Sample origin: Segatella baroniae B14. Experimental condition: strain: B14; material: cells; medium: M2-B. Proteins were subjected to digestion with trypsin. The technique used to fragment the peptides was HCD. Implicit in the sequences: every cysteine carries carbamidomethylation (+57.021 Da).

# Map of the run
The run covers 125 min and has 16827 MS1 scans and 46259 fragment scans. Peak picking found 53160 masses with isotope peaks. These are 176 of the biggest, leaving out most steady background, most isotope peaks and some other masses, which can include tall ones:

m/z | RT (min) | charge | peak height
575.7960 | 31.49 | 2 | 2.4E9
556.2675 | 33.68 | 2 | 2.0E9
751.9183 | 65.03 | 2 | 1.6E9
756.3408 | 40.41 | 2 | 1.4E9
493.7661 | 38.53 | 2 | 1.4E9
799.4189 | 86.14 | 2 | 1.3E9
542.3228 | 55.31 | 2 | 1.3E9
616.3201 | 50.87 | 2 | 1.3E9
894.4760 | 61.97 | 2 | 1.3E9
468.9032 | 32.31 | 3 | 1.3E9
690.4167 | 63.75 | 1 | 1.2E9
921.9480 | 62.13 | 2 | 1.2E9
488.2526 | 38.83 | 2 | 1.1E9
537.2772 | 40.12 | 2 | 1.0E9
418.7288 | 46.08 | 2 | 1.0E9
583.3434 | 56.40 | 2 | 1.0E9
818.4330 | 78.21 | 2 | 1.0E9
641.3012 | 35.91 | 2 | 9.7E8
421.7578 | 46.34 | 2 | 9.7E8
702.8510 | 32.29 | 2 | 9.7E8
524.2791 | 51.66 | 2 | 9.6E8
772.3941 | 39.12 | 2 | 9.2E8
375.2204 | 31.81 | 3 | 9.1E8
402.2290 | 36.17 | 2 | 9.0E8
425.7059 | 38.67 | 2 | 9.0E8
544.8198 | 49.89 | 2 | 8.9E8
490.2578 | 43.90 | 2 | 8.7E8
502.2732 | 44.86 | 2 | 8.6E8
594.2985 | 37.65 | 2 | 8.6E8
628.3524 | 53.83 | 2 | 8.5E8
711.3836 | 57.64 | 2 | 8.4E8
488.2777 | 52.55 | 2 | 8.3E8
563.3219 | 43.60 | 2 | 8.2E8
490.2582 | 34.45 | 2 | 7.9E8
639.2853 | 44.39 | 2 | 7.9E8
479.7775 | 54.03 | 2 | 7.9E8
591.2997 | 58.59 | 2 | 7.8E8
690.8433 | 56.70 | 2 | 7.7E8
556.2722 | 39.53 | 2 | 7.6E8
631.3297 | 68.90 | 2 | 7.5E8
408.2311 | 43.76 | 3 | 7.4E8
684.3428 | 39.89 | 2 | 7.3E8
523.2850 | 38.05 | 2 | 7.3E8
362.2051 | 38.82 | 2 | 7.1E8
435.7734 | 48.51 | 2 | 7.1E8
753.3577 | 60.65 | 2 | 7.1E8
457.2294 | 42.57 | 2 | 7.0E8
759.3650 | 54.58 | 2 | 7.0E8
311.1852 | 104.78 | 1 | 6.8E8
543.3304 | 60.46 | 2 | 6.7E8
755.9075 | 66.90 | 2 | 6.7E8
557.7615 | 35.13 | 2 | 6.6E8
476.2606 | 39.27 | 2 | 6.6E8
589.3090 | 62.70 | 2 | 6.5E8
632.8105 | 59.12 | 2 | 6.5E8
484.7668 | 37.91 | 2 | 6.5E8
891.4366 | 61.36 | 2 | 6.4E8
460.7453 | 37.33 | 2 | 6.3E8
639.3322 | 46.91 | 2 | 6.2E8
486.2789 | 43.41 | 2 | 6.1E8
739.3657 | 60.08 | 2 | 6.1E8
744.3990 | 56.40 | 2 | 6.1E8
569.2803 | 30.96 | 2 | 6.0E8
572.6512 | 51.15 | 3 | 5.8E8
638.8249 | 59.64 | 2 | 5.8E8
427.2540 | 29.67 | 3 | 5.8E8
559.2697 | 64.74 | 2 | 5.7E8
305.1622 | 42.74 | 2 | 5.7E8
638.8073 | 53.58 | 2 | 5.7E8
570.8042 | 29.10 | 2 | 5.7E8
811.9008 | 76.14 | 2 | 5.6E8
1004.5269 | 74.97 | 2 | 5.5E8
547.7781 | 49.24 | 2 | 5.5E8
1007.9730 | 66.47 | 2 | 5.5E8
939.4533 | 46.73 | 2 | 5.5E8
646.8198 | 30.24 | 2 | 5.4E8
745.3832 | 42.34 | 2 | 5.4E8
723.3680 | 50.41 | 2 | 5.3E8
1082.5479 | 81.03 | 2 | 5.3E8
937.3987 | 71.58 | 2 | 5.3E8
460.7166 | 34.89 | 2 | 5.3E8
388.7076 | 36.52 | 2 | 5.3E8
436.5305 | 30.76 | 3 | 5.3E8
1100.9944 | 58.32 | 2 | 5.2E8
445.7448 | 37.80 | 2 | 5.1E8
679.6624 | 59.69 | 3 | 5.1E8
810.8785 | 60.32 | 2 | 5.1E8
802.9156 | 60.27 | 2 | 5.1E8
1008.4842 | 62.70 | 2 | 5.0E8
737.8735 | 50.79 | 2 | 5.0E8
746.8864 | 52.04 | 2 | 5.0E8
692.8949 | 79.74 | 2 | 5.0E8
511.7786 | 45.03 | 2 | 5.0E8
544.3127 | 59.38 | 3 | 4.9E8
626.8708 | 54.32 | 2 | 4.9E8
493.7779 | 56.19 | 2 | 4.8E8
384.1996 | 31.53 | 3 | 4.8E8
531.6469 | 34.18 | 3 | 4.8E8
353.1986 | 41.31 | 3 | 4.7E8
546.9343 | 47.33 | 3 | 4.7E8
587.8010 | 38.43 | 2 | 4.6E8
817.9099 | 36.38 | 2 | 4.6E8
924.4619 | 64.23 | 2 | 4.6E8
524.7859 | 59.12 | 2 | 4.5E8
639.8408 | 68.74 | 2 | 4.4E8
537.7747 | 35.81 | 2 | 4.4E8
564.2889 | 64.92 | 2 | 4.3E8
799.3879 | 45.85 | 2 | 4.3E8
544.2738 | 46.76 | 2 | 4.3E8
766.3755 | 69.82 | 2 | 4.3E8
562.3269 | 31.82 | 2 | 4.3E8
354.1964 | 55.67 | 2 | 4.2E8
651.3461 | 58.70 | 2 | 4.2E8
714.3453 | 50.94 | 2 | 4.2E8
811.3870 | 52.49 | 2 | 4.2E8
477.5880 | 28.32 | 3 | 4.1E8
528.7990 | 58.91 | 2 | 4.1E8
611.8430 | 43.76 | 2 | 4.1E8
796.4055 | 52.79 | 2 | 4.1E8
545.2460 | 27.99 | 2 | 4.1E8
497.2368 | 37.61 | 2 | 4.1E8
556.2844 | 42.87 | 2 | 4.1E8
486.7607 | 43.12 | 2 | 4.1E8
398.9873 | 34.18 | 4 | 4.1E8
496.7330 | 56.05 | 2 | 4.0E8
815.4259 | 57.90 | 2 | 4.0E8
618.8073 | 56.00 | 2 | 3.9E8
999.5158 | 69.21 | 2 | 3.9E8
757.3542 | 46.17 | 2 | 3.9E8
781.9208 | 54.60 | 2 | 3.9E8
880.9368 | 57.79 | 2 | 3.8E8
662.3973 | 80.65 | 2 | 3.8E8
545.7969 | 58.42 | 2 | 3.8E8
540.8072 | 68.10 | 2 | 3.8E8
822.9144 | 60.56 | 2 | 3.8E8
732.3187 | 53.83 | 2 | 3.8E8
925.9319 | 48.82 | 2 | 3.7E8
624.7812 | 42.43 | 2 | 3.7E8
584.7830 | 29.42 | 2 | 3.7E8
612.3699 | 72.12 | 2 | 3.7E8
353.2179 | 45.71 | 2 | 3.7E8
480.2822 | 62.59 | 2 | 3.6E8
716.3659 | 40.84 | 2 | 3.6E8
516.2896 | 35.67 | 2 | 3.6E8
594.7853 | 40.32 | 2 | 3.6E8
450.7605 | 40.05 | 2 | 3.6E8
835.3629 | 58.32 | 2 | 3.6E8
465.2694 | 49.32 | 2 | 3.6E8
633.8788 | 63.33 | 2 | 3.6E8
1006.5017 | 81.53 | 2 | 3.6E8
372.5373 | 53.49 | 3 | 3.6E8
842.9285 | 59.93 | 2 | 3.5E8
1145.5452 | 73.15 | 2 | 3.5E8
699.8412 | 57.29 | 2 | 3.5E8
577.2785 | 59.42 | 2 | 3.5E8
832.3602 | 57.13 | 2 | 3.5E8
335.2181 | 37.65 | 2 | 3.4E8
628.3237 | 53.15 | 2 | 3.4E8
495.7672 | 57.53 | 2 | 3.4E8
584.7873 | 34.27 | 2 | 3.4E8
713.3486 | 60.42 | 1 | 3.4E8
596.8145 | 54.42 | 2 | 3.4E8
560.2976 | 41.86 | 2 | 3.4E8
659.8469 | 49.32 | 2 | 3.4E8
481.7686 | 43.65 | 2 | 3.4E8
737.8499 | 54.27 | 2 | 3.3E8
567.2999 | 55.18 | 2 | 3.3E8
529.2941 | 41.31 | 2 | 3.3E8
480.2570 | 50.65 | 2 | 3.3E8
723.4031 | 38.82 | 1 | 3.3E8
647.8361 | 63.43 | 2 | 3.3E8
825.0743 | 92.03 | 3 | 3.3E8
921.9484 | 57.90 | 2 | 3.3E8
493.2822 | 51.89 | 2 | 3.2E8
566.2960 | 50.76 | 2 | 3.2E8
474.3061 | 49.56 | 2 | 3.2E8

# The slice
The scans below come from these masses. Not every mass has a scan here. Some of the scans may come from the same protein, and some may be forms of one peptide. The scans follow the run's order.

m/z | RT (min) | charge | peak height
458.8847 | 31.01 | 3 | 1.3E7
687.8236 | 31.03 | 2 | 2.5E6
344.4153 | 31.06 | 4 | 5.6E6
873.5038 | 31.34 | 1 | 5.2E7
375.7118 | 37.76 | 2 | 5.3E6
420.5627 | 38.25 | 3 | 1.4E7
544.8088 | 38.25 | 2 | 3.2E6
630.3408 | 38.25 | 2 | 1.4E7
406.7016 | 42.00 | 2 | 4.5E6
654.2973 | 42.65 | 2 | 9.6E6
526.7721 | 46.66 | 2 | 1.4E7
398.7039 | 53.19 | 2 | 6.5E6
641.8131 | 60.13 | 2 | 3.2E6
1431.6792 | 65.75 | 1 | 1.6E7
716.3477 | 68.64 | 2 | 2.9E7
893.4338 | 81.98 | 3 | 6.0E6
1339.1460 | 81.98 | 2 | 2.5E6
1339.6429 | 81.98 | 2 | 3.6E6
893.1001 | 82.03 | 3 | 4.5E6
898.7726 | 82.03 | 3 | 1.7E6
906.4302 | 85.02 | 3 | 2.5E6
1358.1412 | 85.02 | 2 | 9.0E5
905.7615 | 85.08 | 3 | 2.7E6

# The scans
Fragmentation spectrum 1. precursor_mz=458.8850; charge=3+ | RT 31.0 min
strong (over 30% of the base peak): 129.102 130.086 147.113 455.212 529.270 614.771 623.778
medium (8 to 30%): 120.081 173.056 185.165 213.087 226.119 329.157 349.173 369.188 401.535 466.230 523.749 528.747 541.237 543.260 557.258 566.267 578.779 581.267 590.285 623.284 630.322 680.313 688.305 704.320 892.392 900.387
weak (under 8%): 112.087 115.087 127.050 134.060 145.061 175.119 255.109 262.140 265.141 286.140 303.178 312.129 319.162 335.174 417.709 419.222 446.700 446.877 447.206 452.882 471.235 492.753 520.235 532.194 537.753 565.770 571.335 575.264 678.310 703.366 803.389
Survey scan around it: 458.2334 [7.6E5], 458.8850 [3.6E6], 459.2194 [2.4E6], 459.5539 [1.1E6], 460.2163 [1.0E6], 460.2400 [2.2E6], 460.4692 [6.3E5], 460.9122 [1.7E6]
Rank 1: GDRPDRPDFGDK
Probability correct: 99%
Annotated peaks: 147.11 -> y(1), 262.14 -> y(2), 319.16 -> y(3), 466.23 -> y(4), 678.31 -> y(6), 417.71 -> y(7)²⁺, 523.75 -> y(9)²⁺, 401.54 -> y(10)³⁺, 173.06 -> b(2), 329.16 -> b(3), 541.24 -> b(5), 349.17 -> b(6)²⁺, 455.21 -> b(8)²⁺, 528.75 -> b(9)²⁺, 557.26 -> b(10)²⁺, 614.77 -> b(11)²⁺, 129.10 -> y(1)-H2O, 130.09 -> y(1)-NH3, 312.13 -> b(3)-NH3, 680.31 -> b(6)-NH3, 892.39 -> b(8)-NH3, 446.70 -> b(8)-NH3²⁺, 520.24 -> b(9)-NH3²⁺, 145.06 -> a(2), 452.88 -> precursor-H2O³⁺, 213.09 -> int PD, 369.19 -> int DRP, 581.27 -> int PDRPD, 112.09 -> immonium R-NH3, 120.08 -> immonium F, 447.21 -> b(8)-NH3²⁺+i

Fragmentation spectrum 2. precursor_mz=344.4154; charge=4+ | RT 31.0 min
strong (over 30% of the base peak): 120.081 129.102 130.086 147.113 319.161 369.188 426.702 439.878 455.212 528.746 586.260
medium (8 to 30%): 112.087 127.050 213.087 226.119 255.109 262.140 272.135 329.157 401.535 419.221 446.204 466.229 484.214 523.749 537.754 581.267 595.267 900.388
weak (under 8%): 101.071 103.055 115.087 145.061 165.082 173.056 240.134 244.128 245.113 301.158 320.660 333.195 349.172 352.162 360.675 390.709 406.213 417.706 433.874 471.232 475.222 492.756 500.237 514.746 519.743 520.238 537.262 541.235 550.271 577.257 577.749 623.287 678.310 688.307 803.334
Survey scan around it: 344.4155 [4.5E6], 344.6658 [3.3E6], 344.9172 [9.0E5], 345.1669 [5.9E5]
The same neutral mass as scan 1, at another charge and at about the same time. Shared peaks include scan 1's y(1), y(2), y(3), y(4), y(6), y(7)²⁺, y(9)²⁺ and y(10)³⁺.
Rank 1: GDRPDRPDFGDK
Probability correct: 99%
Annotated peaks: 147.11 -> y(1), 262.14 -> y(2), 319.16 -> y(3), 466.23 -> y(4), 678.31 -> y(6), 417.71 -> y(7)²⁺, 475.22 -> y(8)²⁺, 523.75 -> y(9)²⁺, 401.54 -> y(10)³⁺, 439.88 -> y(11)³⁺, 173.06 -> b(2), 329.16 -> b(3), 165.08 -> b(3)²⁺, 541.24 -> b(5), 349.17 -> b(6)²⁺, 455.21 -> b(8)²⁺, 528.75 -> b(9)²⁺, 129.10 -> y(1)-H2O, 130.09 -> y(1)-NH3, 244.13 -> y(2)-H2O, 245.11 -> y(2)-NH3, 514.75 -> y(9)-H2O²⁺, 446.20 -> b(8)-H2O²⁺, 519.74 -> b(9)-H2O²⁺, 520.24 -> b(9)-NH3²⁺, 145.06 -> a(2), 213.09 -> int PD, 272.14 -> int DR, 369.19 -> int DRP, 484.21 -> int DRPD, 581.27 -> int PDRPD, 112.09 -> immonium R-NH3, 120.08 -> immonium F

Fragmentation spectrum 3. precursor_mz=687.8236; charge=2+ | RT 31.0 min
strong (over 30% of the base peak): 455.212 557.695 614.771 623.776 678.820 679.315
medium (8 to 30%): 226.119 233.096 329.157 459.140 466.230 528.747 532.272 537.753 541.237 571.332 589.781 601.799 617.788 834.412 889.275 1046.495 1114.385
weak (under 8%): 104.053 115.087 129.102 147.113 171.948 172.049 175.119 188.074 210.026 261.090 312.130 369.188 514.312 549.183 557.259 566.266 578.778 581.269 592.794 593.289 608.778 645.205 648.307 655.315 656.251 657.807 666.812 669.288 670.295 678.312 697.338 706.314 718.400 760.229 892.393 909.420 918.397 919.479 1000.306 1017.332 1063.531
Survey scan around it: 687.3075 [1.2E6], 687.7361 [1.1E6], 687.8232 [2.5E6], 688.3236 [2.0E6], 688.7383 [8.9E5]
Same neutral mass as scan 2, at another charge and at about the same time. Recurring here: that scan's b(3), b(5), b(8)²⁺, b(9)²⁺, y(1), y(4) and y(6).
Rank 1: GDRPDRPDFGDK
Probability correct: 99%
Annotated peaks: 147.11 -> y(1), 466.23 -> y(4), 678.31 -> y(6), 834.41 -> y(7), 1046.50 -> y(9), 601.80 -> y(10)²⁺, 329.16 -> b(3), 541.24 -> b(5), 697.34 -> b(6), 909.42 -> b(8), 455.21 -> b(8)²⁺, 528.75 -> b(9)²⁺, 557.26 -> b(10)²⁺, 614.77 -> b(11)²⁺, 129.10 -> y(1)-H2O, 592.79 -> y(10)-H2O²⁺, 593.29 -> y(10)-NH3²⁺, 312.13 -> b(3)-NH3, 892.39 -> b(8)-NH3, 678.82 -> precursor-H2O²⁺, 679.32 -> precursor-NH3²⁺, 369.19 -> int DRP, 581.27 -> int PDRPD

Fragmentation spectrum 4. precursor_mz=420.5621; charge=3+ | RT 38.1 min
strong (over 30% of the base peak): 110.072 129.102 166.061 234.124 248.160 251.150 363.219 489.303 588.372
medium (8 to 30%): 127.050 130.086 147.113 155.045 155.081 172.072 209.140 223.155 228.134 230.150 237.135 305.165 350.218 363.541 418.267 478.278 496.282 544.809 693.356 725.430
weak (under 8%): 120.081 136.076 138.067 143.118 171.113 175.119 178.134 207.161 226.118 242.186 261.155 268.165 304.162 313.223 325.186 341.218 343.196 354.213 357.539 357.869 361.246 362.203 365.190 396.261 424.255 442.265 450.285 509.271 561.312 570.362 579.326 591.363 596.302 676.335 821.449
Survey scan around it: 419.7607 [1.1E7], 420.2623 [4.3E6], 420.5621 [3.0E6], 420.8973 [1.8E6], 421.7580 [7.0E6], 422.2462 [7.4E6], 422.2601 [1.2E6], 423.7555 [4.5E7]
Rank 1: GNPGLKPSFTNK
Probability correct: 99%
Annotated peaks: 147.11 -> y(1), 261.16 -> y(2), 362.20 -> y(3), 509.27 -> y(4), 596.30 -> y(5), 693.36 -> y(6), 821.45 -> y(7), 496.28 -> y(9)²⁺, 544.81 -> y(10)²⁺, 363.54 -> y(10)³⁺, 172.07 -> b(2), 129.10 -> y(1)-H2O, 130.09 -> y(1)-NH3, 676.34 -> y(6)-NH3, 155.05 -> b(2)-NH3, 120.08 -> immonium F
Probably mixed in: IHVAGLTK, 2+, precursor 419.76. Ions: 248.16 -> y(2), 251.15 -> b(2), 350.22 -> b(3), 361.25 -> y(3), 418.27 -> y(4), 478.28 -> b(5), 489.30 -> y(5), 588.37 -> y(6), 591.36 -> b(6), 725.43 -> y(7)

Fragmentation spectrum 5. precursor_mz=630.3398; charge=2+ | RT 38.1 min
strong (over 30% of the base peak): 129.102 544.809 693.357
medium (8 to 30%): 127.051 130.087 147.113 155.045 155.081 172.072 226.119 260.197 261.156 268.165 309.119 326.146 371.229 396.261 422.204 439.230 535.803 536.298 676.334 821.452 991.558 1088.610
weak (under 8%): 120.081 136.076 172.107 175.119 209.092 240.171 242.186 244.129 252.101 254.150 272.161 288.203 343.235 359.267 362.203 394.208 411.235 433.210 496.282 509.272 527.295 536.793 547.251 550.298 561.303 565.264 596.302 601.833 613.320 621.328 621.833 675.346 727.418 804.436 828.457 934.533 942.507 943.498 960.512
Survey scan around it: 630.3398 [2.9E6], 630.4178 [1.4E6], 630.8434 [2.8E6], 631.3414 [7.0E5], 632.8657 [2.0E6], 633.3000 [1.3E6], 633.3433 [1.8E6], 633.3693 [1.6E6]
Same neutral mass as scan 4, at another charge and at about the same time. Shared peaks include scan 4's y(2), y(3), y(4), y(5), y(6), y(7), y(9)²⁺ and y(10)²⁺.
Rank 1: GNPGLKPSFTNK
Probability correct: 99%
Annotated peaks: 147.11 -> y(1), 261.16 -> y(2), 362.20 -> y(3), 509.27 -> y(4), 596.30 -> y(5), 693.36 -> y(6), 821.45 -> y(7), 934.53 -> y(8), 991.56 -> y(9), 496.28 -> y(9)²⁺, 1088.61 -> y(10), 544.81 -> y(10)²⁺, 601.83 -> y(11)²⁺, 172.07 -> b(2), 326.15 -> b(4), 439.23 -> b(5), 129.10 -> y(1)-H2O, 130.09 -> y(1)-NH3, 244.13 -> y(2)-NH3, 675.35 -> y(6)-H2O, 676.33 -> y(6)-NH3, 535.80 -> y(10)-H2O²⁺, 536.30 -> y(10)-NH3²⁺, 155.05 -> b(2)-NH3, 252.10 -> b(3)-NH3, 309.12 -> b(4)-NH3, 422.20 -> b(5)-NH3, 550.30 -> b(6)-NH3, 411.24 -> a(5), 621.83 -> precursor-NH3²⁺, 155.08 -> int PG, 242.19 -> int LK, 268.17 -> int PGL, 396.26 -> int PGLK, 433.21 -> int PSFT, 547.25 -> int PSFTN, 120.08 -> immonium F

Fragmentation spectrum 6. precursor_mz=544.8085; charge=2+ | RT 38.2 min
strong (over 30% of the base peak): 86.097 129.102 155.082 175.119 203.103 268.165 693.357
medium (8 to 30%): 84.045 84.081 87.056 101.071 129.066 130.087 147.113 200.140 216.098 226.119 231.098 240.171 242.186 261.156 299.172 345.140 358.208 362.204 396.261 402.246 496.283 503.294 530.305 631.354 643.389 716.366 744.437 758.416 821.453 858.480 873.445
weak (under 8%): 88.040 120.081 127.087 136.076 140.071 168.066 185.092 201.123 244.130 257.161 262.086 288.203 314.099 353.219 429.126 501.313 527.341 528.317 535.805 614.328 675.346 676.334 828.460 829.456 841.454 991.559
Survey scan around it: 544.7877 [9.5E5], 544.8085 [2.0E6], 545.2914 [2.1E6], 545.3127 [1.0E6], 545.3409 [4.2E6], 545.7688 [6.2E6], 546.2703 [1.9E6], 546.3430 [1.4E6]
Relative to scan 4, this peptide measures about 171.06 Da lighter. The two peak together, so the shorter may have broken off the longer in the ion source. Shared peaks include that scan's y(1), y(2), y(3), y(6), y(7) and y(9)²⁺.
Rank 1: PGLKPSFTNK
Probability correct: 99%
Annotated peaks: 147.11 -> y(1), 261.16 -> y(2), 362.20 -> y(3), 693.36 -> y(6), 821.45 -> y(7), 991.56 -> y(9), 496.28 -> y(9)²⁺, 155.08 -> b(2), 268.17 -> b(3), 396.26 -> b(4), 828.46 -> b(8), 129.10 -> y(1)-H2O, 130.09 -> y(1)-NH3, 244.13 -> y(2)-NH3, 675.35 -> y(6)-H2O, 676.33 -> y(6)-NH3, 127.09 -> a(2), 240.17 -> a(3), 535.81 -> precursor-H2O²⁺, 84.08 -> immonium K-NH3, 86.10 -> immonium L/I, 87.06 -> immonium N, 120.08 -> immonium F

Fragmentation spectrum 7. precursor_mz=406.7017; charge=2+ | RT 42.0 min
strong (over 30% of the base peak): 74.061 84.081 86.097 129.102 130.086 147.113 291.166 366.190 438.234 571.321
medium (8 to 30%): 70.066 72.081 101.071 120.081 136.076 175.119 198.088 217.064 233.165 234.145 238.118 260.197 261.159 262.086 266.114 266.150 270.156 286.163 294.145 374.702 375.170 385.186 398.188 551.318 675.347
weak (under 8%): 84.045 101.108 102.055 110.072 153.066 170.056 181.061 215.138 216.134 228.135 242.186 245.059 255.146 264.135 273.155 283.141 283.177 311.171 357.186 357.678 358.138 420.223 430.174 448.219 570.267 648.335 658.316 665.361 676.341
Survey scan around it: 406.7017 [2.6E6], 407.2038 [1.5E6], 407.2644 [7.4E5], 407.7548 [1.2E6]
Rank 1: M[Oxidation]NLFGSK
Probability correct: 99%
Annotated peaks: 147.11 -> y(1), 234.15 -> y(2), 291.17 -> y(3), 438.23 -> y(4), 551.32 -> y(5), 665.36 -> y(6), 262.09 -> b(2), 375.17 -> b(3), 129.10 -> y(1)-H2O, 130.09 -> y(1)-NH3, 216.13 -> y(2)-H2O, 273.16 -> y(3)-H2O, 420.22 -> y(4)-H2O, 648.34 -> y(6)-NH3, 198.09 -> b(2)-CH4SO, 245.06 -> b(2)-NH3, 311.17 -> b(3)-CH4SO, 374.70 -> precursor-CH4SO²⁺, 398.19 -> precursor-NH3²⁺, 228.14 -> int NL, 233.17 -> int LF-CO, 261.16 -> int LF, 84.08 -> immonium K-NH3, 86.10 -> immonium L/I, 101.11 -> immonium K, 120.08 -> immonium F

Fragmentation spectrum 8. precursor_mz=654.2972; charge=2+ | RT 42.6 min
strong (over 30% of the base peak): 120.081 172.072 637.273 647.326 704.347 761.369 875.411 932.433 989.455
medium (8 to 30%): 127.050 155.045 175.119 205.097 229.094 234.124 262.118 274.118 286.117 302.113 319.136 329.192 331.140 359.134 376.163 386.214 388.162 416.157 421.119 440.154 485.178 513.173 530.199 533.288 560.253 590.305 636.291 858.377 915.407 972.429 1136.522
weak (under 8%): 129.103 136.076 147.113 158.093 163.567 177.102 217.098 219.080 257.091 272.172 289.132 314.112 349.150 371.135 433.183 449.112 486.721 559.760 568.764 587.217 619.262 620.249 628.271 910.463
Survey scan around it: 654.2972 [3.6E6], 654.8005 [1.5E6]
Rank 1: GNFGGNGGGGFGGPR
Probability correct: 99%
Annotated peaks: 175.12 -> y(1), 272.17 -> y(2), 329.19 -> y(3), 386.21 -> y(4), 533.29 -> y(5), 590.31 -> y(6), 647.33 -> y(7), 704.35 -> y(8), 761.37 -> y(9), 875.41 -> y(10), 932.43 -> y(11), 989.46 -> y(12), 1136.52 -> y(13), 568.76 -> y(13)²⁺, 172.07 -> b(2), 319.14 -> b(3), 376.16 -> b(4), 433.18 -> b(5), 158.09 -> y(1)-NH3, 858.38 -> y(10)-NH3, 915.41 -> y(11)-NH3, 972.43 -> y(12)-NH3, 486.72 -> y(12)-NH3²⁺, 560.25 -> y(13)-NH3²⁺, 155.05 -> b(2)-NH3, 302.11 -> b(3)-NH3, 359.13 -> b(4)-NH3, 416.16 -> b(5)-NH3, 530.20 -> b(6)-NH3, 587.22 -> b(7)-NH3, 177.10 -> int FG-CO, 205.10 -> int FG, 229.09 -> int GGN, 234.12 -> int NF-CO, 262.12 -> int NF, 286.12 -> int GGNG, 120.08 -> immonium F

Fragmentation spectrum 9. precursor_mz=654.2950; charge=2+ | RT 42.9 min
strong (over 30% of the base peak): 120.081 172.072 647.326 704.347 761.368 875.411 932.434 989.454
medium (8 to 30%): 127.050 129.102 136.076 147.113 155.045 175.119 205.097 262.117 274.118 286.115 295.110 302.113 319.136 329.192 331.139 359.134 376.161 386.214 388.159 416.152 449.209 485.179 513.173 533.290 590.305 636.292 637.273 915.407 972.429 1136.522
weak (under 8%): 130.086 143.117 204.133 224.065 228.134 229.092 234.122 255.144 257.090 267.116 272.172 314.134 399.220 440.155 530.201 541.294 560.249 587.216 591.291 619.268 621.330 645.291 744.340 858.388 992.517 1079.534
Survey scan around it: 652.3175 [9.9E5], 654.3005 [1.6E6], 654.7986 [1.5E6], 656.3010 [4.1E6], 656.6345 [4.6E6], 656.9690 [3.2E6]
The same precursor as scan 8 and at about the same time. Recurring here: that scan's y(6), y(7), y(8), y(9), y(10), y(11), y(12) and y(13).
Rank 1: GNFGGNGGGGFGGPR
Probability correct: 99%
Annotated peaks: 175.12 -> y(1), 272.17 -> y(2), 329.19 -> y(3), 386.21 -> y(4), 590.31 -> y(6), 647.33 -> y(7), 704.35 -> y(8), 761.37 -> y(9), 875.41 -> y(10), 932.43 -> y(11), 989.45 -> y(12), 1136.52 -> y(13), 172.07 -> b(2), 319.14 -> b(3), 376.16 -> b(4), 255.14 -> y(2)-NH3, 744.34 -> y(9)-NH3, 858.39 -> y(10)-NH3, 915.41 -> y(11)-NH3, 972.43 -> y(12)-NH3, 560.25 -> y(13)-NH3²⁺, 155.05 -> b(2)-NH3, 302.11 -> b(3)-NH3, 359.13 -> b(4)-NH3, 416.15 -> b(5)-NH3, 530.20 -> b(6)-NH3, 587.22 -> b(7)-NH3, 645.29 -> precursor-H2O²⁺, 205.10 -> int FG, 229.09 -> int GGN, 234.12 -> int NF-CO, 262.12 -> int NF, 286.12 -> int GGNG, 120.08 -> immonium F

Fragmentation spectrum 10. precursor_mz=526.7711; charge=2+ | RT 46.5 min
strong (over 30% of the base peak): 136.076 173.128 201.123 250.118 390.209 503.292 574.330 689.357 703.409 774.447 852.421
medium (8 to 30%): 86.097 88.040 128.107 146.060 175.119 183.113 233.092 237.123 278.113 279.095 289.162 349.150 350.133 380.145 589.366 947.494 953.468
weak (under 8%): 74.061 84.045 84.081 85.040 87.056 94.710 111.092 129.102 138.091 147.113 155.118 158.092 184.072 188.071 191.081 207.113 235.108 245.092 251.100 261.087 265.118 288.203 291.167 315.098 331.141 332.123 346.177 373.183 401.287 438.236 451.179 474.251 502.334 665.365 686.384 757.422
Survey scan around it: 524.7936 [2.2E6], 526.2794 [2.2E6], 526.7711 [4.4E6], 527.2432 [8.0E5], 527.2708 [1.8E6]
Rank 1: VTYDALTGGR
Probability correct: 99%
Annotated peaks: 175.12 -> y(1), 289.16 -> y(3), 390.21 -> y(4), 503.29 -> y(5), 574.33 -> y(6), 689.36 -> y(7), 852.42 -> y(8), 953.47 -> y(9), 201.12 -> b(2), 158.09 -> y(1)-NH3, 373.18 -> y(4)-NH3, 183.11 -> b(2)-H2O, 346.18 -> b(3)-H2O, 173.13 -> a(2), 237.12 -> int TY-CO, 251.10 -> int YD-CO, 265.12 -> int TY, 279.10 -> int YD, 350.13 -> int YDA, 380.15 -> int TYD, 451.18 -> int TYDA, 74.06 -> immonium T, 86.10 -> immonium L/I, 88.04 -> immonium D, 136.08 -> immonium Y
Probably mixed in: NYANSTLLR, 2+, precursor 526.28. Ions: 278.11 -> b(2), 288.20 -> y(2), 349.15 -> b(3), 401.29 -> y(3), 502.33 -> y(4), 589.37 -> y(5), 703.41 -> y(6), 774.45 -> y(7)

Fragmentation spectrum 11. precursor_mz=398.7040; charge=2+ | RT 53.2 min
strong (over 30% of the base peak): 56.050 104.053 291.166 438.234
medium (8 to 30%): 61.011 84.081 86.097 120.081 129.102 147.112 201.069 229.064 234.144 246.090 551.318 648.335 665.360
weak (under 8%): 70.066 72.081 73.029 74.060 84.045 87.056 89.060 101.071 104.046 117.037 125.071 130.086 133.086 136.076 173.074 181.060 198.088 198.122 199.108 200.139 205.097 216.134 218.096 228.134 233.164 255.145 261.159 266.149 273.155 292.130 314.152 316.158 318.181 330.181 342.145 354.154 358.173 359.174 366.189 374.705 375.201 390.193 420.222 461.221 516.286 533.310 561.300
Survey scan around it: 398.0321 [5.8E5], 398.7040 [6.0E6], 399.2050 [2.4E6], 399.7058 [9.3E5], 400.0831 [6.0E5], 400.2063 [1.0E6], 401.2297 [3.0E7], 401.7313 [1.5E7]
Compared with scan 7, this peptide measures about 16.00 Da lighter. Recurring here: that scan's y(1), y(2), y(3), y(4), y(5) and y(6). Shifted by that mass: that scan's b(2) to 246.09, b(3) to 359.17.
Rank 1: MNLFGSK
Probability correct: 99%
Annotated peaks: 147.11 -> y(1), 234.14 -> y(2), 291.17 -> y(3), 438.23 -> y(4), 551.32 -> y(5), 665.36 -> y(6), 246.09 -> b(2), 359.17 -> b(3), 129.10 -> y(1)-H2O, 130.09 -> y(1)-NH3, 216.13 -> y(2)-H2O, 273.16 -> y(3)-H2O, 420.22 -> y(4)-H2O, 533.31 -> y(5)-H2O, 648.34 -> y(6)-NH3, 229.06 -> b(2)-NH3, 342.15 -> b(3)-NH3, 218.10 -> a(2), 390.19 -> precursor-NH3²⁺, 200.14 -> int NL-CO, 205.10 -> int FG, 228.13 -> int NL, 233.16 -> int LF-CO, 261.16 -> int LF, 292.13 -> int FGS, 318.18 -> int LFG, 375.20 -> int NLF, 84.08 -> immonium K-NH3, 86.10 -> immonium L/I, 87.06 -> immonium N, 104.05 -> immonium M, 120.08 -> immonium F

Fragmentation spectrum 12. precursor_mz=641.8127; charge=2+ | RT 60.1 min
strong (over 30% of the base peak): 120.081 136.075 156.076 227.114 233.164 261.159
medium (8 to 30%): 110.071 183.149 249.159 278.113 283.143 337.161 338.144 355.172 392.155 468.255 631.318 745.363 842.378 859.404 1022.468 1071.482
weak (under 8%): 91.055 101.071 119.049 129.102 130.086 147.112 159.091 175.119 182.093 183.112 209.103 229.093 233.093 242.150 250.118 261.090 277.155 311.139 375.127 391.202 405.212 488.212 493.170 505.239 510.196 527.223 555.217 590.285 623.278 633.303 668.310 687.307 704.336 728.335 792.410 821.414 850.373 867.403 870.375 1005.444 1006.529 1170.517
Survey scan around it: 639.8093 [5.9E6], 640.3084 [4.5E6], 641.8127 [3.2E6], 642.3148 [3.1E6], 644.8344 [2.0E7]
Rank 1: LFYNNYIQAH
Probability correct: 99%
Annotated peaks: 156.08 -> y(1), 227.11 -> y(2), 355.17 -> y(3), 468.26 -> y(4), 631.32 -> y(5), 745.36 -> y(6), 859.40 -> y(7), 1022.47 -> y(8), 261.16 -> b(2), 209.10 -> y(2)-H2O, 337.16 -> y(3)-H2O, 338.14 -> y(3)-NH3, 728.34 -> y(6)-NH3, 842.38 -> y(7)-NH3, 1005.44 -> y(8)-NH3, 233.16 -> a(2), 633.30 -> precursor-NH3²⁺, 229.09 -> int NN, 242.15 -> int IQ, 249.16 -> int YI-CO, 250.12 -> int YN-CO, 277.16 -> int YI, 278.11 -> int YN, 283.14 -> int FY-CO, 311.14 -> int FY, 392.16 -> int YNN, 405.21 -> int YIQ, 505.24 -> int NNYI, 555.22 -> int YNNY, 101.07 -> immonium Q, 110.07 -> immonium H, 120.08 -> immonium F, 136.08 -> immonium Y

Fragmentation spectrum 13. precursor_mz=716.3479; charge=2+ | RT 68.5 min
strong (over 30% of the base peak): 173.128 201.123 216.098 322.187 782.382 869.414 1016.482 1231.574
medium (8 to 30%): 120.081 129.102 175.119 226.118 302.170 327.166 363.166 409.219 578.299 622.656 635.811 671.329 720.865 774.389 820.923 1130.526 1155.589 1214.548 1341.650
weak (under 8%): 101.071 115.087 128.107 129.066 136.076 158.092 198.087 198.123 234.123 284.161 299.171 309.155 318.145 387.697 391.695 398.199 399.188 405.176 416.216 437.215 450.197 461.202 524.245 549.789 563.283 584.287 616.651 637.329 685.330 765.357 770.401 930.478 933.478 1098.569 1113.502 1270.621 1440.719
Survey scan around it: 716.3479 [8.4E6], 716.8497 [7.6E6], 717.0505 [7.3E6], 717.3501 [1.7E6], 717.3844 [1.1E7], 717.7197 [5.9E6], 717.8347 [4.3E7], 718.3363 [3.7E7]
Rank 1: TVTNFSPTFDFR
Probability correct: 99%
Annotated peaks: 175.12 -> y(1), 322.19 -> y(2), 437.22 -> y(3), 584.29 -> y(4), 685.33 -> y(5), 782.38 -> y(6), 391.70 -> y(6)²⁺, 869.41 -> y(7), 1016.48 -> y(8), 1130.53 -> y(9), 1231.57 -> y(10), 201.12 -> b(2), 302.17 -> b(3), 416.22 -> b(4), 563.28 -> b(5), 158.09 -> y(1)-NH3, 765.36 -> y(6)-NH3, 1113.50 -> y(9)-NH3, 1214.55 -> y(10)-NH3, 284.16 -> b(3)-H2O, 398.20 -> b(4)-H2O, 399.19 -> b(4)-NH3, 173.13 -> a(2), 198.09 -> int TN-H2O, 216.10 -> int TN, 363.17 -> int TNF, 450.20 -> int TNFS, 461.20 -> int PTFD, 120.08 -> immonium F
Probably mixed in: LGIPQTVVADGPAGVHIDAYR, 3+, precursor 717.05. Ions: 409.22 -> y(3), 524.25 -> y(4), 637.33 -> y(5), 774.39 -> y(6), 930.48 -> y(8), 1098.57 -> y(10), 1155.59 -> y(11), 1270.62 -> y(12), 1341.65 -> y(13), 1440.72 -> y(14)

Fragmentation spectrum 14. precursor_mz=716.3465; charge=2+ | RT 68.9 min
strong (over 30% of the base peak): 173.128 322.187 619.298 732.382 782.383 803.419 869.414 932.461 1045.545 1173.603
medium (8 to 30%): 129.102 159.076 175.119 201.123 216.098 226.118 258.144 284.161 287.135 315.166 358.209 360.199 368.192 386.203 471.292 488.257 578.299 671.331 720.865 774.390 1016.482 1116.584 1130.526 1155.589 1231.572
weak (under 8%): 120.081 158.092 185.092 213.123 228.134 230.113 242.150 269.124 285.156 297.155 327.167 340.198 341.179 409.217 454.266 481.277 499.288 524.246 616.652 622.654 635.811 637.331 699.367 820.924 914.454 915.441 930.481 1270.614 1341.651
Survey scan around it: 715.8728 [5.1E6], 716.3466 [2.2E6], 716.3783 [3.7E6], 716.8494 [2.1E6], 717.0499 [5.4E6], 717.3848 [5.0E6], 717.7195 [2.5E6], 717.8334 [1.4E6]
Same precursor as scan 13 and at about the same time. Shared peaks include scan 13's b(2), y(1), y(2), y(6), y(7), y(8), y(9) and y(10).
Rank 1: TVTNFSPTFDFR
Probability correct: 99%
Annotated peaks: 175.12 -> y(1), 322.19 -> y(2), 782.38 -> y(6), 869.41 -> y(7), 1016.48 -> y(8), 1130.53 -> y(9), 1231.57 -> y(10), 201.12 -> b(2), 158.09 -> y(1)-NH3, 284.16 -> b(3)-H2O, 173.13 -> a(2), 120.08 -> immonium F
Probably mixed in: TGVGAIEAIMQGQR, 2+, precursor 715.87. Ions: 159.08 -> b(2), 258.14 -> b(3), 315.17 -> b(4), 360.20 -> y(3), 386.20 -> b(5), 488.26 -> y(4), 499.29 -> b(6), 619.30 -> y(5), 699.37 -> b(8), 732.38 -> y(6), 803.42 -> y(7), 932.46 -> y(8), 1045.55 -> y(9), 1116.58 -> y(10), 1173.60 -> y(11)

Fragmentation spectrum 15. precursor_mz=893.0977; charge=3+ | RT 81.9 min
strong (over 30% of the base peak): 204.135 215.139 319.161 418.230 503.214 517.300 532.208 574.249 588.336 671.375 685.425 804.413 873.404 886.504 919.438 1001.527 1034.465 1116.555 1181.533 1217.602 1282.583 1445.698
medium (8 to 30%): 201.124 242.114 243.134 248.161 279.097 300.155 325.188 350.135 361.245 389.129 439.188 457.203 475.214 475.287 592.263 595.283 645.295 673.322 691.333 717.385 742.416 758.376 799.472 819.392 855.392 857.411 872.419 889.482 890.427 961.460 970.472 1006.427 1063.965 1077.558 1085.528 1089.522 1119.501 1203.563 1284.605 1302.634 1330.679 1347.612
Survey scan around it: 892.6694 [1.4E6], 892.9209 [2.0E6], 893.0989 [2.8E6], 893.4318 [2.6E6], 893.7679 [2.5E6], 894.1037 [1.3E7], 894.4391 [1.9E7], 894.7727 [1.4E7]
Rank 1: GTTSQPSMTDLLDITDDSNPLNITK
Probability correct: 99%
Annotated peaks: 248.16 -> y(2), 361.25 -> y(3), 475.29 -> y(4), 685.43 -> y(6), 799.47 -> y(7), 886.50 -> y(8), 1001.53 -> y(9), 1116.56 -> y(10), 1217.60 -> y(11), 1330.68 -> y(12), 475.21 -> b(5), 1119.50 -> b(11), 1347.61 -> b(13), 242.11 -> b(3)-H2O, 457.20 -> b(5)-H2O, 325.19 -> int NPL, 532.21 -> int PSMTD, 645.30 -> int PSMTDL

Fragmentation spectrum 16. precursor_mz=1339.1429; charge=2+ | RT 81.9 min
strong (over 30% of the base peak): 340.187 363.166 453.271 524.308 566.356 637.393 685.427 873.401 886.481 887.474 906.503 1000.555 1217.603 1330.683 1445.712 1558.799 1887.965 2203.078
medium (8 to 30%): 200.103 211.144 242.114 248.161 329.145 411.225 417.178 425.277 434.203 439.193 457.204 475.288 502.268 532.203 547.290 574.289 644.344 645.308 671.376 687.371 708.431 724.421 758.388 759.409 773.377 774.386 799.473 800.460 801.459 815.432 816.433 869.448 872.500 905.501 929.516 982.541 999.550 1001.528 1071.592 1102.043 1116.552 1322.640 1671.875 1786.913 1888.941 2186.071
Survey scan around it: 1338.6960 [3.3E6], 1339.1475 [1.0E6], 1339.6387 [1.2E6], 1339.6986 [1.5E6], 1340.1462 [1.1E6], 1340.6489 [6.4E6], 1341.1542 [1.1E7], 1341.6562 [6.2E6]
Same neutral mass as scan 15, in a different charge state and at about the same time. Shared peaks include that scan's y(2), y(4), y(6), y(7), y(9), y(10), y(11) and y(12).
Rank 1: GTTSQPSMTDLLDITDDSNPLNITK
Probability correct: 99%
Annotated peaks: 248.16 -> y(2), 475.29 -> y(4), 685.43 -> y(6), 799.47 -> y(7), 1001.53 -> y(9), 1116.55 -> y(10), 1217.60 -> y(11), 1330.68 -> y(12), 1445.71 -> y(13), 1558.80 -> y(14), 1671.88 -> y(15), 1786.91 -> y(16), 1887.97 -> y(17), 2203.08 -> y(20), 1102.04 -> y(20)²⁺, 2186.07 -> y(20)-NH3, 242.11 -> b(3)-H2O, 329.15 -> b(4)-H2O, 457.20 -> b(5)-H2O, 417.18 -> int PSMT

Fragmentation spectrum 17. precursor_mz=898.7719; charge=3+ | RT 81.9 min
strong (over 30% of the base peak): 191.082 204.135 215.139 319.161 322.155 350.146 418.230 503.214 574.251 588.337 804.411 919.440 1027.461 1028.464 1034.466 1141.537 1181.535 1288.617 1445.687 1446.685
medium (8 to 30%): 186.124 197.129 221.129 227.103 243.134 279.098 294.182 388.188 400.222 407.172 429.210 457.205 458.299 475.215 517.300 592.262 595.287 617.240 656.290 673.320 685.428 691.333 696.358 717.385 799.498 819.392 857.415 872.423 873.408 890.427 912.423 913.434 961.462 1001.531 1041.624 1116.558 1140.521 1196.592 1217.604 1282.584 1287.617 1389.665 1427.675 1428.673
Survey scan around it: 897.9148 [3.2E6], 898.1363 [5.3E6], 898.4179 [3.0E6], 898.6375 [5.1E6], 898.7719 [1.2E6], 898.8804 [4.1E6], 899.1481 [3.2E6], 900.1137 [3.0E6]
Rank 1: GTTSQPSM[Oxidation]TDLLDITDDSNPLNITK isolated at M+1
Probability correct: 85%
Annotated peaks: 685.43 -> y(6), 1001.53 -> y(9), 1116.56 -> y(10), 1217.60 -> y(11), 475.22 -> b(5), 457.21 -> b(5)-H2O

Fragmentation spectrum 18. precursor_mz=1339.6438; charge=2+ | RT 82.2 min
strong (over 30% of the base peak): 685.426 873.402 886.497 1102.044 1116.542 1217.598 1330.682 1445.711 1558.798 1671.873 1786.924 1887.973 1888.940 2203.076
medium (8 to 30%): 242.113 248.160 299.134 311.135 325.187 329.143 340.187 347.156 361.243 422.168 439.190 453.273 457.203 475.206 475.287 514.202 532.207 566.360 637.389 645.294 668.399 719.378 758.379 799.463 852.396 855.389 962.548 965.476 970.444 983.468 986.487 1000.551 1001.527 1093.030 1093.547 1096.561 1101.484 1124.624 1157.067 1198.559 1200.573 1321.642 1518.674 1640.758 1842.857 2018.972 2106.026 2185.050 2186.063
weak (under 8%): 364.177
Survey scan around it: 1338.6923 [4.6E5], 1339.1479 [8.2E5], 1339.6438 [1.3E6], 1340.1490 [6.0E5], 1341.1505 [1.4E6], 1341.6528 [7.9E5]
Rank 1: GTTSQPSMTDLLDITDDSNPLNITK isolated at M+1
Probability correct: 99%
Annotated peaks: 248.16 -> y(2), 361.24 -> y(3), 475.29 -> y(4), 685.43 -> y(6), 799.46 -> y(7), 886.50 -> y(8), 1001.53 -> y(9), 1116.54 -> y(10), 1217.60 -> y(11), 1330.68 -> y(12), 1445.71 -> y(13), 1558.80 -> y(14), 1671.87 -> y(15), 1786.92 -> y(16), 1887.97 -> y(17), 2018.97 -> y(18), 2106.03 -> y(19), 2203.08 -> y(20), 1102.04 -> y(20)²⁺, 347.16 -> b(4), 668.40 -> y(6)-NH3, 1200.57 -> y(11)-NH3, 2185.05 -> y(20)-H2O, 2186.06 -> y(20)-NH3, 1093.03 -> y(20)-H2O²⁺, 1157.07 -> y(21)-H2O²⁺, 242.11 -> b(3)-H2O, 329.14 -> b(4)-H2O, 457.20 -> b(5)-H2O, 1101.48 -> b(11)-H2O, 299.13 -> int SNP, 325.19 -> int NPL, 532.21 -> int PSMTD, 645.29 -> int PSMTDL

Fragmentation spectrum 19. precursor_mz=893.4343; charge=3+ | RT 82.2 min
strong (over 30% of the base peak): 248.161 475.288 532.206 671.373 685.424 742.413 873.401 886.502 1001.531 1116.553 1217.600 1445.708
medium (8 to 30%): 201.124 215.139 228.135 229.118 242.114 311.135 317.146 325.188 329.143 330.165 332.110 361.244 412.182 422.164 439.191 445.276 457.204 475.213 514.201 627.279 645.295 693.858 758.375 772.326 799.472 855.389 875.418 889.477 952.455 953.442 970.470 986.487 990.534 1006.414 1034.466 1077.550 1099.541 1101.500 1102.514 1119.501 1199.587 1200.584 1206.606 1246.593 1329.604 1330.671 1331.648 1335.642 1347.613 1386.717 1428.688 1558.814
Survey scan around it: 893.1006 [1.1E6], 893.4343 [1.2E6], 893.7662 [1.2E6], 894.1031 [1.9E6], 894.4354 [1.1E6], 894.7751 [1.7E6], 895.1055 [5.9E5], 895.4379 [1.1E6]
Rank 1: GTTSQPSMTDLLDITDDSNPLNITK isolated at M+1
Probability correct: 99%
Annotated peaks: 248.16 -> y(2), 361.24 -> y(3), 475.29 -> y(4), 685.42 -> y(6), 799.47 -> y(7), 886.50 -> y(8), 1001.53 -> y(9), 1116.55 -> y(10), 1217.60 -> y(11), 1330.67 -> y(12), 1445.71 -> y(13), 1558.81 -> y(14), 475.21 -> b(5), 1006.41 -> b(10), 1119.50 -> b(11), 1347.61 -> b(13), 1099.54 -> y(10)-NH3, 1199.59 -> y(11)-H2O, 1200.58 -> y(11)-NH3, 1428.69 -> y(13)-NH3, 242.11 -> b(3)-H2O, 329.14 -> b(4)-H2O, 457.20 -> b(5)-H2O, 772.33 -> b(8)-H2O, 1101.50 -> b(11)-H2O, 1329.60 -> b(13)-H2O, 201.12 -> int DL-CO, 215.14 -> int IT, 228.14 -> int LN, 229.12 -> int DL, 317.15 -> int TSQ, 325.19 -> int NPL, 330.17 -> int TDL, 332.11 -> int TDD, 532.21 -> int PSMTD, 645.30 -> int PSMTDL

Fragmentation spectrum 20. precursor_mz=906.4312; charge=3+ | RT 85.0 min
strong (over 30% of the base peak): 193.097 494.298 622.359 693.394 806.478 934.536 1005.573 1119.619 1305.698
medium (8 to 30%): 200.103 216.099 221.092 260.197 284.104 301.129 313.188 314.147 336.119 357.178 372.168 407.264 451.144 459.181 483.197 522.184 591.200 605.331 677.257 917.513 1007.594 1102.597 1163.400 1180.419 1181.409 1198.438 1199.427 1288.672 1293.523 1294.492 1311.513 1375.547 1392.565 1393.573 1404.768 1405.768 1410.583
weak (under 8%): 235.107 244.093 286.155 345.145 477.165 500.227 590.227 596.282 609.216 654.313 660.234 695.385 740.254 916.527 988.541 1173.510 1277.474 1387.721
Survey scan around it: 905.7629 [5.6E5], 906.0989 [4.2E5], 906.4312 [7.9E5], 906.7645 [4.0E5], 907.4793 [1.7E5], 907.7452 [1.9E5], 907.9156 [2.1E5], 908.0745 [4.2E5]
Rank 1: GYDDASMNTNELVWNAQLAQSFLK isolated at M+2
Probability correct: 99%
Annotated peaks: 260.20 -> y(2), 407.26 -> y(3), 494.30 -> y(4), 622.36 -> y(5), 693.39 -> y(6), 806.48 -> y(7), 934.54 -> y(8), 1005.57 -> y(9), 1119.62 -> y(10), 1305.70 -> y(11), 1404.77 -> y(12), 221.09 -> b(2), 336.12 -> b(3), 451.14 -> b(4), 522.18 -> b(5), 609.22 -> b(6), 740.25 -> b(7), 1198.44 -> b(11), 1311.51 -> b(12), 1410.58 -> b(13), 605.33 -> y(5)-NH3, 916.53 -> y(8)-H2O, 917.51 -> y(8)-NH3, 988.54 -> y(9)-NH3, 1102.60 -> y(10)-NH3, 1288.67 -> y(11)-NH3, 591.20 -> b(6)-H2O, 1180.42 -> b(11)-H2O, 1181.41 -> b(11)-NH3, 1294.49 -> b(12)-NH3, 1392.57 -> b(13)-H2O, 1393.57 -> b(13)-NH3, 193.10 -> a(2), 200.10 -> int AQ, 216.10 -> int NT, 235.11 -> int SF, 244.09 -> int NE, 286.16 -> int VW, 301.13 -> int WN, 313.19 -> int AQL, 314.15 -> int NAQ, 357.18 -> int NEL, 372.17 -> int WNA, 459.18 -> int NTNE, 500.23 -> int WNAQ, 1405.77 -> y(12)+i

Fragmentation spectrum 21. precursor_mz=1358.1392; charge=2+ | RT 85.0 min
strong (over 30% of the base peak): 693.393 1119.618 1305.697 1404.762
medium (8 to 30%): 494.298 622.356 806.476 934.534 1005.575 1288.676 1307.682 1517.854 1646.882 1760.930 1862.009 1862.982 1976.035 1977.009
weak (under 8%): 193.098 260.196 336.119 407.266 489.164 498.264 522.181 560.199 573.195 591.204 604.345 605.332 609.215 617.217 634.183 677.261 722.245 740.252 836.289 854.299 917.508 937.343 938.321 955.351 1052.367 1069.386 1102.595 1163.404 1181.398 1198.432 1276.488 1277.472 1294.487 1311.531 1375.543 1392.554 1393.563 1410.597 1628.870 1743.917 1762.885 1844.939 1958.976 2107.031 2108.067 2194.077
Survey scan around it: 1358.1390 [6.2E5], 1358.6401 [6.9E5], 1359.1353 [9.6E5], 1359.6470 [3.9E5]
Rank 1: GYDDASMNTNELVWNAQLAQSFLK
Probability correct: 99%
Annotated peaks: 260.20 -> y(2), 407.27 -> y(3), 494.30 -> y(4), 622.36 -> y(5), 693.39 -> y(6), 806.48 -> y(7), 934.53 -> y(8), 1005.58 -> y(9), 1119.62 -> y(10), 1305.70 -> y(11), 1404.76 -> y(12), 1517.85 -> y(13), 1646.88 -> y(14), 1760.93 -> y(15), 1976.04 -> y(17), 2194.08 -> y(19), 336.12 -> b(3), 522.18 -> b(5), 609.22 -> b(6), 740.25 -> b(7), 854.30 -> b(8), 955.35 -> b(9), 1069.39 -> b(10), 1198.43 -> b(11), 1410.60 -> b(13), 604.35 -> y(5)-H2O, 605.33 -> y(5)-NH3, 917.51 -> y(8)-NH3, 1102.60 -> y(10)-NH3, 1288.68 -> y(11)-NH3, 1628.87 -> y(14)-H2O, 1743.92 -> y(15)-NH3, 1844.94 -> y(16)-NH3, 1958.98 -> y(17)-NH3, 591.20 -> b(6)-H2O, 722.25 -> b(7)-H2O, 836.29 -> b(8)-H2O, 937.34 -> b(9)-H2O, 938.32 -> b(9)-NH3, 1052.37 -> b(10)-NH3, 1181.40 -> b(11)-NH3, 1294.49 -> b(12)-NH3, 1393.56 -> b(13)-NH3, 193.10 -> a(2)

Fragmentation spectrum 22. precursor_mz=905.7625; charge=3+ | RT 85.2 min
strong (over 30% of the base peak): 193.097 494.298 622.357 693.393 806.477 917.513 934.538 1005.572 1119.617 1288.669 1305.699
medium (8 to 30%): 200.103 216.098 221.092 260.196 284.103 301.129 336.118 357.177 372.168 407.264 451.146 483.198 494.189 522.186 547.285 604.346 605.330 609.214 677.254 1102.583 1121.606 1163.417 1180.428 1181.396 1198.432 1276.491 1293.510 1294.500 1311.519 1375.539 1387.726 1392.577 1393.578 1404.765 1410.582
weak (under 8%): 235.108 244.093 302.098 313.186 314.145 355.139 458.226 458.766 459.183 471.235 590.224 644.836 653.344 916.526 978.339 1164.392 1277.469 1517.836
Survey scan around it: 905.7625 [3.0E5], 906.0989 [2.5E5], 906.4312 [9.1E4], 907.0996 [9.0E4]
The same neutral mass as scan 21, in a different charge state and at about the same time. The peaks in common include scan 21's y(6), y(7), y(8), y(9), y(10), y(11), y(12) and y(13).
Rank 1: GYDDASMNTNELVWNAQLAQSFLK
Probability correct: 99%
Annotated peaks: 260.20 -> y(2), 407.26 -> y(3), 494.30 -> y(4), 622.36 -> y(5), 693.39 -> y(6), 806.48 -> y(7), 934.54 -> y(8), 1005.57 -> y(9), 1119.62 -> y(10), 1305.70 -> y(11), 1404.77 -> y(12), 1517.84 -> y(13), 221.09 -> b(2), 336.12 -> b(3), 451.15 -> b(4), 522.19 -> b(5), 609.21 -> b(6), 1198.43 -> b(11), 1311.52 -> b(12), 1410.58 -> b(13), 604.35 -> y(5)-H2O, 605.33 -> y(5)-NH3, 916.53 -> y(8)-H2O, 917.51 -> y(8)-NH3, 458.77 -> y(8)-H2O²⁺, 1102.58 -> y(10)-NH3, 1288.67 -> y(11)-NH3, 644.84 -> y(11)-NH3²⁺, 1387.73 -> y(12)-NH3, 1180.43 -> b(11)-H2O, 1181.40 -> b(11)-NH3, 1293.51 -> b(12)-H2O, 1294.50 -> b(12)-NH3, 1392.58 -> b(13)-H2O, 193.10 -> a(2), 494.19 -> a(5), 200.10 -> int AQ, 216.10 -> int NT, 235.11 -> int SF, 244.09 -> int NE, 301.13 -> int WN, 302.10 -> int DDA, 313.19 -> int AQL, 314.15 -> int NAQ, 357.18 -> int NEL, 372.17 -> int WNA, 458.23 -> int TNEL, 459.18 -> int NTNE, 471.24 -> int VWNA, 1393.58 -> b(13)-H2O+i

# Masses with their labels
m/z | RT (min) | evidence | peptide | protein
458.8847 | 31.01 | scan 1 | GDRPDRPDFGDK | Outer membrane protein beta-barrel domain-containing protein (D8DUQ2)
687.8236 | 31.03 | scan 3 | GDRPDRPDFGDK | Outer membrane protein beta-barrel domain-containing protein (D8DUQ2)
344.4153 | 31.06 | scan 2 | GDRPDRPDFGDK | Outer membrane protein beta-barrel domain-containing protein (D8DUQ2)
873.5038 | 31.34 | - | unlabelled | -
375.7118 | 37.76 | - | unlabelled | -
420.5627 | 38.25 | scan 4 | GNPGLKPSFTNK | Outer membrane protein beta-barrel domain-containing protein (D8DUQ2)
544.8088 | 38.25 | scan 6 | PGLKPSFTNK | Outer membrane protein beta-barrel domain-containing protein (D8DUQ2)
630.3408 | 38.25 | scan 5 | GNPGLKPSFTNK | Outer membrane protein beta-barrel domain-containing protein (D8DUQ2)
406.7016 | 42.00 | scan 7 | M[Oxidation]NLFGSK | Outer membrane protein beta-barrel domain-containing protein (D8DUQ2)
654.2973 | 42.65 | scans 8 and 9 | GNFGGNGGGGFGGPR | Outer membrane protein beta-barrel domain-containing protein (D8DUQ2)
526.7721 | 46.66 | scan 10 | VTYDALTGGR | Outer membrane protein beta-barrel domain-containing protein (D8DUQ2)
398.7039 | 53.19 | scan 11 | MNLFGSK | Outer membrane protein beta-barrel domain-containing protein (D8DUQ2)
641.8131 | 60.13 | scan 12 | LFYNNYIQAH | Outer membrane protein beta-barrel domain-containing protein (D8DUQ2)
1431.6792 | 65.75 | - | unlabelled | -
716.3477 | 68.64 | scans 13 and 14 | TVTNFSPTFDFR | Outer membrane protein beta-barrel domain-containing protein (D8DUQ2)
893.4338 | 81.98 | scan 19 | GTTSQPSMTDLLDITDDSNPLNITK isolated at M+1 | Outer membrane protein beta-barrel domain-containing protein (D8DUQ2)
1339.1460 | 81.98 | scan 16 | GTTSQPSMTDLLDITDDSNPLNITK | Outer membrane protein beta-barrel domain-containing protein (D8DUQ2)
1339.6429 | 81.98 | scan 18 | GTTSQPSMTDLLDITDDSNPLNITK isolated at M+1 | Outer membrane protein beta-barrel domain-containing protein (D8DUQ2)
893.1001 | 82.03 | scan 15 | GTTSQPSMTDLLDITDDSNPLNITK | Outer membrane protein beta-barrel domain-containing protein (D8DUQ2)
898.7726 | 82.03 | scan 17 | GTTSQPSM[Oxidation]TDLLDITDDSNPLNITK isolated at M+1 | Outer membrane protein beta-barrel domain-containing protein (D8DUQ2)
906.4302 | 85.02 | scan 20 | GYDDASMNTNELVWNAQLAQSFLK isolated at M+2 | Outer membrane protein beta-barrel domain-containing protein (D8DUQ2)
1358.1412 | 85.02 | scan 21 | GYDDASMNTNELVWNAQLAQSFLK | Outer membrane protein beta-barrel domain-containing protein (D8DUQ2)
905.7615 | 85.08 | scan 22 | GYDDASMNTNELVWNAQLAQSFLK | Outer membrane protein beta-barrel domain-containing protein (D8DUQ2)

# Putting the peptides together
- Scans 1, 2, 3, 4, 5, 6, 7, 8, 9, 10, 11, 12, 13, 14, 15, 16, 17, 18, 19, 20, 21 and 22: 10 peptides of Outer membrane protein beta-barrel domain-containing protein (PBR_1803, D8DUQ2, Segatella baroniae). These scans cover residues 534-545, 560-596, 599-608, 629-638, 770-793, 842-848, 857-868 and 877-891 of its 891 residues.